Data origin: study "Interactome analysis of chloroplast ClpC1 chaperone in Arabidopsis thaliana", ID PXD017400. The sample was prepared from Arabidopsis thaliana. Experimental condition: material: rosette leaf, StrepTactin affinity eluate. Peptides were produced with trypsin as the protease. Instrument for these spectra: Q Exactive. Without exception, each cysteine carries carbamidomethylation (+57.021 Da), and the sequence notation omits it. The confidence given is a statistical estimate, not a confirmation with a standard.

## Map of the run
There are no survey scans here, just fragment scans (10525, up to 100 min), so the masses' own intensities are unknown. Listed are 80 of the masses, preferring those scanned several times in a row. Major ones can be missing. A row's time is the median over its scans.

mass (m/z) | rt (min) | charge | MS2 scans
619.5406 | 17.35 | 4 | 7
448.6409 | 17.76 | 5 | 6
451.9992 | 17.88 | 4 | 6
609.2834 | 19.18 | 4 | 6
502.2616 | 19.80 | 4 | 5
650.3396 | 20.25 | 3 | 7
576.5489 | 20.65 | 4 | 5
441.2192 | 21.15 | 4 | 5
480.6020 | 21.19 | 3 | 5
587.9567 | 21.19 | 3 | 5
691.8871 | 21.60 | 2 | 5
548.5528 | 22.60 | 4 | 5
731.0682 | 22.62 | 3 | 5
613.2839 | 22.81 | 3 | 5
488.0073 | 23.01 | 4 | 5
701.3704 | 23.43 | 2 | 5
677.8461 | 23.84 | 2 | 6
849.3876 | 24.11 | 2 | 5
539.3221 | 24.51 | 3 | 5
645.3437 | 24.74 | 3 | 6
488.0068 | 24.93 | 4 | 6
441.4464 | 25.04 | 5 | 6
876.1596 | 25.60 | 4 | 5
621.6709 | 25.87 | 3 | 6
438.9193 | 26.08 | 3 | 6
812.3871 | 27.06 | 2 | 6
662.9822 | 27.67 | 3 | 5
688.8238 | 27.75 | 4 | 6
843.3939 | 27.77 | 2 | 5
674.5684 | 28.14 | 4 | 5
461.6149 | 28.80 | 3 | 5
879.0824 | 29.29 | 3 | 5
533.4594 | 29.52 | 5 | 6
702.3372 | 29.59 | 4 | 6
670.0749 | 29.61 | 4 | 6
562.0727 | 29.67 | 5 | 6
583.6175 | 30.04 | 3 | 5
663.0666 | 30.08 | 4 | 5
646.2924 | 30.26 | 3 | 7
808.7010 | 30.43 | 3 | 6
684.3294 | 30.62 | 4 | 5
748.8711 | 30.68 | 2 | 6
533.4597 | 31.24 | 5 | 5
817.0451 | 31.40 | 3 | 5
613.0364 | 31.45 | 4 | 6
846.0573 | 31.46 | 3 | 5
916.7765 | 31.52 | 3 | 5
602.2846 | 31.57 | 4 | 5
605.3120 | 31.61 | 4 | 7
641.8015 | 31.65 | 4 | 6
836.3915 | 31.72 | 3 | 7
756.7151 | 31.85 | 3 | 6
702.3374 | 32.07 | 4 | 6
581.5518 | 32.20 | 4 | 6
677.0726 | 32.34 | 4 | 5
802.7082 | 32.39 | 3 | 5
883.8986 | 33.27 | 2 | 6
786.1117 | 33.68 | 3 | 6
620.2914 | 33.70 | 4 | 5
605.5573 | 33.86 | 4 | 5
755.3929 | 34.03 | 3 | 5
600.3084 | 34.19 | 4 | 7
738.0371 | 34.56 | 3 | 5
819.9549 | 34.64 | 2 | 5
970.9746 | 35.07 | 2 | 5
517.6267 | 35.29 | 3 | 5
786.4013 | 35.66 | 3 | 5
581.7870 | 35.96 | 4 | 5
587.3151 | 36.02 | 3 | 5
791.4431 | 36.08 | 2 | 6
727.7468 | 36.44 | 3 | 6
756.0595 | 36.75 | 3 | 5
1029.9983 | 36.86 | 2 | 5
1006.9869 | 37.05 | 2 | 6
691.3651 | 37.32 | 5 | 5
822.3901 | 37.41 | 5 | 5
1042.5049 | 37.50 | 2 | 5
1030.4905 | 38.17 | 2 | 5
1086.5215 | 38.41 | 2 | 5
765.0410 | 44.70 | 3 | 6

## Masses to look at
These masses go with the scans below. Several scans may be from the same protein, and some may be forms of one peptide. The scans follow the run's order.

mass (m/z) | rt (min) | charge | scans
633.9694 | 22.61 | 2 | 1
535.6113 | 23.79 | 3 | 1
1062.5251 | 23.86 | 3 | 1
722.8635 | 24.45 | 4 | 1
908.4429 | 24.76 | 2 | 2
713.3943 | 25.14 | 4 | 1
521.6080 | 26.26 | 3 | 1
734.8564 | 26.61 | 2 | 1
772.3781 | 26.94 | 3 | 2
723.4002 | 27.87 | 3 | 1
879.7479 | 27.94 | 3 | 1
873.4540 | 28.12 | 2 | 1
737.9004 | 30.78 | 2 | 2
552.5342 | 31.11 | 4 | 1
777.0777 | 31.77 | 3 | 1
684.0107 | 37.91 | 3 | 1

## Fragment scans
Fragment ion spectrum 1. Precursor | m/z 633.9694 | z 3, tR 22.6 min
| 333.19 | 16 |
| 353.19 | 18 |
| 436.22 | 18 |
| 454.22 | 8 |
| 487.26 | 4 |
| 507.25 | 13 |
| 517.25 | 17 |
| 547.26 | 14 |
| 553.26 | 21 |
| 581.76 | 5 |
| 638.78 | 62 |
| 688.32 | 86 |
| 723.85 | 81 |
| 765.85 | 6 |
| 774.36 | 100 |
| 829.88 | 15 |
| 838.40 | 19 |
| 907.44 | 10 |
Assignment: (-17.03)-QLQTAVNEERYHDASR (prob. 99%)
Protein: Protein EXECUTER 2, chloroplastic (EX2, Q94AT5)
Fragment ions: {"333.19": "y3", "517.25": "y8 2+", "581.76": "y9 2+", "638.78": "y10 2+", "688.32": "y11 2+", "723.85": "y12 2+", "774.36": "y13 2+", "838.40": "y14 2+", "353.19": "b3", "454.22": "b4", "765.85": "y13-NH3 2+", "829.88": "y14-NH3 2+", "436.22": "b4-H2O", "507.25": "b5-H2O"}

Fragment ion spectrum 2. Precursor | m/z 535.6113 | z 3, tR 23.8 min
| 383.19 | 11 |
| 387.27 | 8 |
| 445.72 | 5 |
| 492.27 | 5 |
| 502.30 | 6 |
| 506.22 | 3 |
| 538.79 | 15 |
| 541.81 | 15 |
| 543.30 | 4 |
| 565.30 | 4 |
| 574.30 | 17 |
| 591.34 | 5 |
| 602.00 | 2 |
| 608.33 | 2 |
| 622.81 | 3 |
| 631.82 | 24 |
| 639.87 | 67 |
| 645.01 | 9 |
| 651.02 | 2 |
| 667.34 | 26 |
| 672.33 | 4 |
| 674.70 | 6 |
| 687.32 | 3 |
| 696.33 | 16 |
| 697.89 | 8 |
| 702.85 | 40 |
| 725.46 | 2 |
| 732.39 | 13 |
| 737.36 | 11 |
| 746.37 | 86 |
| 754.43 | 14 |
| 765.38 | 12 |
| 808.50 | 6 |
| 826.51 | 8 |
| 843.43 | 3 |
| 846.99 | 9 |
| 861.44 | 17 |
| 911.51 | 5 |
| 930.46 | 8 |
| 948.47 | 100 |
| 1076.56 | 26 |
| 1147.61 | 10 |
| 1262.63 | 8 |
Assignment: ISAADAKSETEDIVR (prob. 99%)
Protein: Brefeldin A-inhibited guanine nucleotide-exchange protein 5 (BIG5, F4IXW2)
Fragment ions: {"387.27": "y3", "502.30": "y4", "732.39": "y6", "861.44": "y7", "948.47": "y8", "1076.56": "y9", "538.79": "y9 2+", "1147.61": "y10", "574.30": "y10 2+", "1262.63": "y11", "631.82": "y11 2+", "667.34": "y12 2+", "702.85": "y13 2+", "746.37": "y14 2+", "843.43": "y7-H2O", "930.46": "y8-H2O", "565.30": "y10-H2O 2+", "622.81": "y11-H2O 2+", "737.36": "y14-H2O 2+"}

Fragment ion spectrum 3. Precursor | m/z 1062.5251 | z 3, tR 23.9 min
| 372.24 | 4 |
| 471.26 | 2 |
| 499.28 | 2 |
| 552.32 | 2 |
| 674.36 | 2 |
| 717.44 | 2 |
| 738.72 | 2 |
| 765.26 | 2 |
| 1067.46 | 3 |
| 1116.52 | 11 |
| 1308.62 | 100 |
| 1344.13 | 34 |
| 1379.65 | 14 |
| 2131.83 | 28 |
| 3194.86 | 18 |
Assignment: VVTQAAPSSIVESSQAEGGGEKTGVEADEPQK (prob. 60%)
Protein: Brefeldin A-inhibited guanine nucleotide-exchange protein 5 (BIG5, F4IXW2), if the peptide is right
Fragment ions: {"1116.52": "y22 2+", "1308.62": "y26 2+", "1344.13": "y27 2+", "1379.65": "y28 2+", "499.28": "b5", "552.32": "b6-H2O"}

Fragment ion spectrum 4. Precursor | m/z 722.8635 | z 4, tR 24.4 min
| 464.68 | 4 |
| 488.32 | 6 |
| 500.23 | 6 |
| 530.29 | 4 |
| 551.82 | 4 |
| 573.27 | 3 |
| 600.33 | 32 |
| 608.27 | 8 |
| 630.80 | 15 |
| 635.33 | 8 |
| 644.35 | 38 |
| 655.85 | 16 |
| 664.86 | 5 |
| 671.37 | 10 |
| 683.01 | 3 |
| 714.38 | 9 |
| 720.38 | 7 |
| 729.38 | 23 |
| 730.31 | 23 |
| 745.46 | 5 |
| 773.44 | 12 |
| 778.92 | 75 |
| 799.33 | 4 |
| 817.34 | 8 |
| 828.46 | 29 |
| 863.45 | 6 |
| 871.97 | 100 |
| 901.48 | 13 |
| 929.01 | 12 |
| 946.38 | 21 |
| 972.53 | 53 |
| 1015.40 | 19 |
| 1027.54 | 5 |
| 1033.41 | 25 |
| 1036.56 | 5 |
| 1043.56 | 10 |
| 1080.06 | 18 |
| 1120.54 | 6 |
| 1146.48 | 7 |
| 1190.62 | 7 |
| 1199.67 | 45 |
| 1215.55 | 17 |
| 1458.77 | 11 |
Assignment: RNDNTESESLSVVEEPKNDKELSLR (prob. 99%)
Protein: Helicase ATP-binding domain-containing protein (C24_LOCUS23628, A0A5S9YAS0)
Fragment ions: {"488.32": "y4", "745.46": "y6", "551.82": "y9 2+", "1199.67": "y10", "600.33": "y10 2+", "664.86": "y11 2+", "729.38": "y12 2+", "778.92": "y13 2+", "828.46": "y14 2+", "871.97": "y15 2+", "1036.56": "y18 2+", "1080.06": "y19 2+", "720.38": "y19 3+", "500.23": "b4", "730.31": "b6", "817.34": "b7", "946.38": "b8", "1033.41": "b9", "1146.48": "b10", "655.85": "y11-H2O 2+", "863.45": "y15-NH3 2+", "1027.54": "y18-H2O 2+", "799.33": "b7-H2O", "464.68": "b8-H2O 2+", "1015.40": "b9-H2O", "1215.55": "b11-H2O", "608.27": "b11-H2O 2+"}

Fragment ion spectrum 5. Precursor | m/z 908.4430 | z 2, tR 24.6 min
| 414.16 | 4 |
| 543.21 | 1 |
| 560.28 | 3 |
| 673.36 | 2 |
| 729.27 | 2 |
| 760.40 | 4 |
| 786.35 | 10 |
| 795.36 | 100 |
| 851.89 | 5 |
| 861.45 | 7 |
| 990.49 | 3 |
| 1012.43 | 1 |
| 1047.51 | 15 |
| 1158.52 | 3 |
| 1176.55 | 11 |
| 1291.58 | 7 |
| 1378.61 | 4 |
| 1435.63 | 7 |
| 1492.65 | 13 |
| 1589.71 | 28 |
Assignment: ILPGGSDEGETSIEQAGR (prob. 99%)
Protein: Alanine-tRNA ligase, putative (DUF760) (At1g48450, Q9LP80)
Fragment ions: {"560.28": "y5", "673.36": "y6", "760.40": "y7", "861.45": "y8", "990.49": "y9", "1047.51": "y10", "1176.55": "y11", "1291.58": "y12", "1378.61": "y13", "1435.63": "y14", "1492.65": "y15", "1589.71": "y16", "795.36": "y16 2+", "851.89": "y17 2+", "786.35": "y16-H2O 2+", "543.21": "int PGGSDE"}

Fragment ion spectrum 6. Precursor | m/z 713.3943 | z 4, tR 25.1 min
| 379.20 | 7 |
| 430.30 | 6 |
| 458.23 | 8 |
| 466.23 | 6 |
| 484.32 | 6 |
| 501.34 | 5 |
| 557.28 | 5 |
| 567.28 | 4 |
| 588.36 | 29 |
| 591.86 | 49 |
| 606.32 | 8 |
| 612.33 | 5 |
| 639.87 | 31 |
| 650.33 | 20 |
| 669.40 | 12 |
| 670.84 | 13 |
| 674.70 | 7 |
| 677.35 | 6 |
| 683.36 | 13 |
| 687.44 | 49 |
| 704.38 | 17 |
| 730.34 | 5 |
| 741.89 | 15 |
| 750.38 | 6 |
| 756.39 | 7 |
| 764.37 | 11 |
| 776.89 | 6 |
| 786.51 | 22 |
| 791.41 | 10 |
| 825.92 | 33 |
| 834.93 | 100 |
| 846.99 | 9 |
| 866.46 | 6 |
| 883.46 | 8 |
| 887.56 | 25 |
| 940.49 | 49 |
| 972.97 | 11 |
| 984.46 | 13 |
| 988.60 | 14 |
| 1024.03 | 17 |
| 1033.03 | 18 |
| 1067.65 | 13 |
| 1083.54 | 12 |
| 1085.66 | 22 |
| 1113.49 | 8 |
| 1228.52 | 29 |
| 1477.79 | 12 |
Assignment: AKEEPKAEEAKEAVASPPTTVVSAALVK (prob. 99%)
Protein: Polyprotein of EF-Ts, chloroplastic (PETs, Q9SZD6)
Fragment ions: {"430.30": "y4", "501.34": "y5", "588.36": "y6", "687.44": "y7", "786.51": "y8", "887.56": "y9", "988.60": "y10", "1085.66": "y11", "591.86": "y12 2+", "458.23": "b4", "883.46": "b8", "1083.54": "b10", "606.32": "b11 2+", "670.84": "b12 2+", "791.41": "b15 2+", "834.93": "b16 2+", "1033.03": "b20 2+", "484.32": "y5-NH3", "1067.65": "y11-H2O", "825.92": "b16-H2O 2+", "1024.03": "b20-H2O 2+"}

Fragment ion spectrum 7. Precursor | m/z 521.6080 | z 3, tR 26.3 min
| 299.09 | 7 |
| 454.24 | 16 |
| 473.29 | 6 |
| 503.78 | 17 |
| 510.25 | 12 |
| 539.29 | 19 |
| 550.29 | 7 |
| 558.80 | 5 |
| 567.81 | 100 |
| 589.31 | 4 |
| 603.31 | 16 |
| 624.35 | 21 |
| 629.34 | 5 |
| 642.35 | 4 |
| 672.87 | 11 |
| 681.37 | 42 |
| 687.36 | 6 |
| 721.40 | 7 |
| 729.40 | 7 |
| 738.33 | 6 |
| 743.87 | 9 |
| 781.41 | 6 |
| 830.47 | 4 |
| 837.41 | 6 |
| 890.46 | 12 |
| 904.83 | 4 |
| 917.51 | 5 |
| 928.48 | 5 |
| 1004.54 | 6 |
Assignment: SNNLGAVGFLGDSRR (prob. 90%)
Protein: Helicase ATP-binding domain-containing protein (C24_LOCUS23628, A0A5S9YAS0)
Fragment ions: {"454.24": "y8 2+", "503.78": "y9 2+", "539.29": "y10 2+", "567.81": "y11 2+", "624.35": "y12 2+", "681.37": "y13 2+", "890.46": "y8-NH3", "558.80": "y11-H2O 2+"}

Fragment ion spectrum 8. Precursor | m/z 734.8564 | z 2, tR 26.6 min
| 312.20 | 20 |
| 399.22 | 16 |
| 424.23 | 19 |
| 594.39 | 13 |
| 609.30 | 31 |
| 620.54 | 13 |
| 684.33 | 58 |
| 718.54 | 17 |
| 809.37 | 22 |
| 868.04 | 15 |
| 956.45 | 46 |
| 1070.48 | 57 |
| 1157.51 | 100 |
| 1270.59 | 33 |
Assignment: TPLSNFEAGQNYK (prob. 99%)
Protein: Isoleucine--tRNA ligase, cytoplasmic (At4g10320, F4JLM5)
Fragment ions: {"424.23": "y3", "609.30": "y5", "809.37": "y7", "956.45": "y8", "1070.48": "y9", "1157.51": "y10", "1270.59": "y11", "684.33": "y12 2+", "399.22": "b4"}

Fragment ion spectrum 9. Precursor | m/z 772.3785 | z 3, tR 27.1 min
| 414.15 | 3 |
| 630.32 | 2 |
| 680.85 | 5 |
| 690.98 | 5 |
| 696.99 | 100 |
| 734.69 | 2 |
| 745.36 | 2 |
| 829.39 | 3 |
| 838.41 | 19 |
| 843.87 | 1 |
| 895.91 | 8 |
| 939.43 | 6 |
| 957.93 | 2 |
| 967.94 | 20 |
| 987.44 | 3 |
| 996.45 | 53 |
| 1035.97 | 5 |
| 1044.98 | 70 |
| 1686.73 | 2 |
Assignment: ILPGGSDEGETSIEQAGRDVER (prob. 90%)
Protein: Alanine-tRNA ligase, putative (DUF760) (At1g48450, Q9LP80)
Fragment ions: {"630.32": "y11 2+", "680.85": "y12 2+", "745.36": "y13 2+", "838.41": "y15 2+", "895.91": "y16 2+", "939.43": "y17 2+", "967.94": "y18 2+", "996.45": "y19 2+", "1044.98": "y20 2+", "696.99": "y20 3+", "734.69": "y21 3+", "829.39": "y15-H2O 2+", "987.44": "y19-H2O 2+", "1035.97": "y20-H2O 2+"}

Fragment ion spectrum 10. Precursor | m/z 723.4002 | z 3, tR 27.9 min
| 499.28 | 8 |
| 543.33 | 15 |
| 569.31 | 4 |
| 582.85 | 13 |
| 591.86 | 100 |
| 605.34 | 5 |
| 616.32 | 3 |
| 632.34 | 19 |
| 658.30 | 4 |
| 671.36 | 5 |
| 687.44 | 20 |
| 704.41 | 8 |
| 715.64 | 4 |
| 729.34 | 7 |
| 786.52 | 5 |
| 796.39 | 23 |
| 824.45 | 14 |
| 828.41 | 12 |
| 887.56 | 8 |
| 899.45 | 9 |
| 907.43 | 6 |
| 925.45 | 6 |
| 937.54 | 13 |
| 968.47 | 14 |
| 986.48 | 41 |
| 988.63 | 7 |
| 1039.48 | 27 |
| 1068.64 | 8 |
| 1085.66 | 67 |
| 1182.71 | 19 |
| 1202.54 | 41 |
Against scan 6, the neutral mass is about 682.37 Da lighter. Recurring here: scan 6's y7, y8, y9, y11 and y12 2+.
Assignment: AEEAKEAVASPPTTVVSAALVK (prob. 90%)
Protein: Polyprotein of EF-Ts, chloroplastic (PETs, Q9SZD6)
Fragment ions: {"687.44": "y7", "786.52": "y8", "887.56": "y9", "1085.66": "y11", "543.33": "y11 2+", "1182.71": "y12", "591.86": "y12 2+", "658.30": "b6", "729.34": "b7", "828.41": "b8", "899.45": "b9", "986.48": "b10", "1068.64": "y11-NH3", "582.85": "y12-H2O 2+", "968.47": "b10-H2O"}

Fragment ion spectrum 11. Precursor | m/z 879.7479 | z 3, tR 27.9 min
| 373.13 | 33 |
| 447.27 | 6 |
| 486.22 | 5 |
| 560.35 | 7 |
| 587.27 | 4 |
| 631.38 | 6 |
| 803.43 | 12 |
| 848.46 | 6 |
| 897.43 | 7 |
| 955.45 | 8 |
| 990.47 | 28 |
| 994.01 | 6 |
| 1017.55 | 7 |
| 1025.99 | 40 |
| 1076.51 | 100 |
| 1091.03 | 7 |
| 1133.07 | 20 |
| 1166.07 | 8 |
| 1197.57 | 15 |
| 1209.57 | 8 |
Assignment: NEEITAADENEKEM(+15.99)TLGDALTQAK (prob. 90%)
Protein: Brefeldin A-inhibited guanine nucleotide-exchange protein 5 (BIG5, F4IXW2)
Fragment ions: {"560.35": "y5", "631.38": "y6", "803.43": "y8", "1017.55": "y10", "897.43": "y16 2+", "990.47": "y18 2+", "1025.99": "y19 2+", "1076.51": "y20 2+", "1133.07": "y21 2+", "1197.57": "y22 2+", "486.22": "b4", "587.27": "b5"}

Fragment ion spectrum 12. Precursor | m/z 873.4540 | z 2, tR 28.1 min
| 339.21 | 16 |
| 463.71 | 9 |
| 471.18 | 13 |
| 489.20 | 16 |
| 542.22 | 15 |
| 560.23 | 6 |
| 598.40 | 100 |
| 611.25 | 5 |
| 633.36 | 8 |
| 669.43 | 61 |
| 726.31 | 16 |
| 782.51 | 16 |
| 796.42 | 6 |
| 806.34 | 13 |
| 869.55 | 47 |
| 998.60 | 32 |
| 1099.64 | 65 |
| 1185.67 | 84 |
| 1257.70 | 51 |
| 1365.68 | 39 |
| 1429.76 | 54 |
Assignment: ASASGDASTESIAPLQLK (prob. 99%)
Protein: Alanine-tRNA ligase, putative (DUF760) (At1g48450, Q9LP80)
Fragment ions: {"598.40": "y5", "669.43": "y6", "782.51": "y7", "869.55": "y8", "998.60": "y9", "1099.64": "y10", "1257.70": "y12", "1429.76": "y14", "489.20": "b6", "560.23": "b7", "471.18": "b6-H2O", "542.22": "b7-H2O"}

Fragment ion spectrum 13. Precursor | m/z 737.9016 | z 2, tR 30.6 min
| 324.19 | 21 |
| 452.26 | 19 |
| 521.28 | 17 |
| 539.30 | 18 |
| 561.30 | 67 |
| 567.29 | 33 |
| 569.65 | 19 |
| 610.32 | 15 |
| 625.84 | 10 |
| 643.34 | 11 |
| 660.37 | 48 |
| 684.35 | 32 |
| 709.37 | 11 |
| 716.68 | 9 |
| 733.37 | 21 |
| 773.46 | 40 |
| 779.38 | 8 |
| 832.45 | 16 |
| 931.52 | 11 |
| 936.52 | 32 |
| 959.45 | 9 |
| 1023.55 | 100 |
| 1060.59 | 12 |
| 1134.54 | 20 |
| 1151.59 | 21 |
Assignment: (-17.03)-QLVQSYLVGNDKK (prob. 99%)
Protein: Tubulin-folding cofactor D (TFCD, Q8L5R3)
Fragment ions: {"561.30": "y5", "660.37": "y6", "773.46": "y7", "936.52": "y8", "1023.55": "y9", "1151.59": "y10", "625.84": "y11 2+", "324.19": "b3", "452.26": "b4", "643.34": "y6-NH3", "567.29": "y10-H2O 2+", "521.28": "b5-H2O", "684.35": "b6-H2O"}

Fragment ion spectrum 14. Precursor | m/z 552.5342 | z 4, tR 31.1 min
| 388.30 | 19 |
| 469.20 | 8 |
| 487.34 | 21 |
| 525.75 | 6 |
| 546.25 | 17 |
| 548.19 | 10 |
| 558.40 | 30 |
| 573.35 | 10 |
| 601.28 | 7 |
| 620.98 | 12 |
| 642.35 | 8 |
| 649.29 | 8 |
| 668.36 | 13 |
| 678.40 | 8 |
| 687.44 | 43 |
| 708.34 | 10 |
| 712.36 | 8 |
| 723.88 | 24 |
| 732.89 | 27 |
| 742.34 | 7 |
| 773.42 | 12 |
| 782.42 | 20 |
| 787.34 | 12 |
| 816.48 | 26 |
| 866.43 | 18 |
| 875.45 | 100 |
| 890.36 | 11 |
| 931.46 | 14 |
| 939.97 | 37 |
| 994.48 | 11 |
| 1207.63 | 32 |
Assignment: SQLEDAVEKEDFEEAVKLK (prob. 99%)
Protein: Protein EXECUTER 2, chloroplastic (EX2, Q94AT5)
Fragment ions: {"388.30": "y3", "558.40": "y5", "687.44": "y6", "816.48": "y7", "1207.63": "y10", "668.36": "y11 2+", "732.89": "y12 2+", "782.42": "y13 2+", "875.45": "y15 2+", "939.97": "y16 2+", "723.88": "y12-H2O 2+", "773.42": "y13-H2O 2+", "931.46": "y16-NH3 2+"}

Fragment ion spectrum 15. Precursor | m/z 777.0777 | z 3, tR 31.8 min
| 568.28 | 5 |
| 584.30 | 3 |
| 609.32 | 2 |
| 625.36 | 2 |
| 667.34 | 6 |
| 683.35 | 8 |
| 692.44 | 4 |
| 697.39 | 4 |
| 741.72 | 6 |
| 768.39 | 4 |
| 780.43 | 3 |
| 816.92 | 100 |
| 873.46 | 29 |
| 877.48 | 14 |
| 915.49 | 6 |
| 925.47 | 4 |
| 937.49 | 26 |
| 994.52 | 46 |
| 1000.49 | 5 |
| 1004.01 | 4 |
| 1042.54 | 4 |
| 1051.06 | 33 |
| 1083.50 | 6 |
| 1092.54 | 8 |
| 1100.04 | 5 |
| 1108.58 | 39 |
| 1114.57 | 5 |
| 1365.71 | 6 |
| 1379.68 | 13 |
Assignment: IDLNQIPRPGSSSSPIVYETR (prob. 99%)
Protein: Protein transport protein SEC24 B (SEC24B, Q9M291)
Fragment ions: {"568.28": "y4", "667.34": "y5", "780.43": "y6", "877.48": "y7", "1379.68": "y13", "768.39": "y14 2+", "816.92": "y15 2+", "873.46": "y16 2+", "937.49": "y17 2+", "994.52": "y18 2+", "1051.06": "y19 2+", "1108.58": "y20 2+", "584.30": "b5", "697.39": "b6", "1365.71": "b13", "683.35": "b13 2+", "1042.54": "y19-NH3 2+", "1100.04": "y20-NH3 2+"}

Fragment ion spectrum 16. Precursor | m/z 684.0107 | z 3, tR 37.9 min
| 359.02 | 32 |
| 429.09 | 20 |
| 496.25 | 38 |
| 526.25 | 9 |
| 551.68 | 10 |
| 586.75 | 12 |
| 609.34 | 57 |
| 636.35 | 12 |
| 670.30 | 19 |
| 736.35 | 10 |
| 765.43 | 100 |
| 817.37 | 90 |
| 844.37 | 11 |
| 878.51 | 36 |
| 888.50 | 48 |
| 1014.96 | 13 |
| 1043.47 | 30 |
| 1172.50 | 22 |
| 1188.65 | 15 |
Assignment: M(+15.99)TNHGLFPEELGVLASYR (prob. 90%)
Protein: Protein EXECUTER 2, chloroplastic (EX2, Q94AT5)
Fragment ions: {"496.25": "y4", "609.34": "y5", "765.43": "y7", "878.51": "y8", "670.30": "b6", "817.37": "b7", "1043.47": "b9", "1172.50": "b10", "586.75": "b10 2+", "526.25": "int PEELG"}

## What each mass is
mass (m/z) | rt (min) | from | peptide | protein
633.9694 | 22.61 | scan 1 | (-17.03)-QLQTAVNEERYHDASR | EX2
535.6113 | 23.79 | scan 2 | ISAADAKSETEDIVR | BIG5
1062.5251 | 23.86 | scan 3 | VVTQAAPSSIVESSQAEGGGEKTGVEADEPQK (uncertain) | BIG5, if the peptide is right
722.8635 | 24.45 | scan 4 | RNDNTESESLSVVEEPKNDKELSLR | Helicase ATP-binding domain-containing protein (A0A5S9YAS0)
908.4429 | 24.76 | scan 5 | ILPGGSDEGETSIEQAGR | Alanine-tRNA ligase, putative (DUF760) (Q9LP80)
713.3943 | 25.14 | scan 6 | AKEEPKAEEAKEAVASPPTTVVSAALVK | PETs
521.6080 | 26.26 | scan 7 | SNNLGAVGFLGDSRR | Helicase ATP-binding domain-containing protein (A0A5S9YAS0)
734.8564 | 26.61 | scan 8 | TPLSNFEAGQNYK | At4g10320
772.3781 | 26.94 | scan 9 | ILPGGSDEGETSIEQAGRDVER | Alanine-tRNA ligase, putative (DUF760) (Q9LP80)
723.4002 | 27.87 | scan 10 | AEEAKEAVASPPTTVVSAALVK | PETs
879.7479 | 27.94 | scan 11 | NEEITAADENEKEM(+15.99)TLGDALTQAK | BIG5
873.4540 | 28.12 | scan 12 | ASASGDASTESIAPLQLK | Alanine-tRNA ligase, putative (DUF760) (Q9LP80)
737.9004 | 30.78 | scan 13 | (-17.03)-QLVQSYLVGNDKK | TFCD
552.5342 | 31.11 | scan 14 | SQLEDAVEKEDFEEAVKLK | EX2
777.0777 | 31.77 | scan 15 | IDLNQIPRPGSSSSPIVYETR | SEC24B
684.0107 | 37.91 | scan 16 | M(+15.99)TNHGLFPEELGVLASYR | EX2

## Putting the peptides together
- Scans 1, 14 and 16: 3 peptides of Protein EXECUTER 2, chloroplastic (EX2, Q94AT5). These scans cover residues 111-129, 147-162 and 575-592 of its 651 residues.
- Scans 2 and 11: 2 peptides of Brefeldin A-inhibited guanine nucleotide-exchange protein 5 (BIG5, F4IXW2). These scans cover residues 261-284 and 797-811 of its 1739 residues. Scan 3 may belong here too.
- Scans 4 and 7: 2 peptides of Helicase ATP-binding domain-containing protein (C24_LOCUS23628, A0A5S9YAS0). These scans cover residues 81-105 and 884-898 of its 961 residues.
- Scans 5, 9 and 12: 3 peptides of Alanine-tRNA ligase, putative (DUF760) (At1g48450, Q9LP80). These scans cover residues 72-89 and 268-289 of its 423 residues.
- Scans 6 and 10: 2 peptides of Polyprotein of EF-Ts, chloroplastic (PETs, Q9SZD6). These scans cover residues 736-763 of its 953 residues.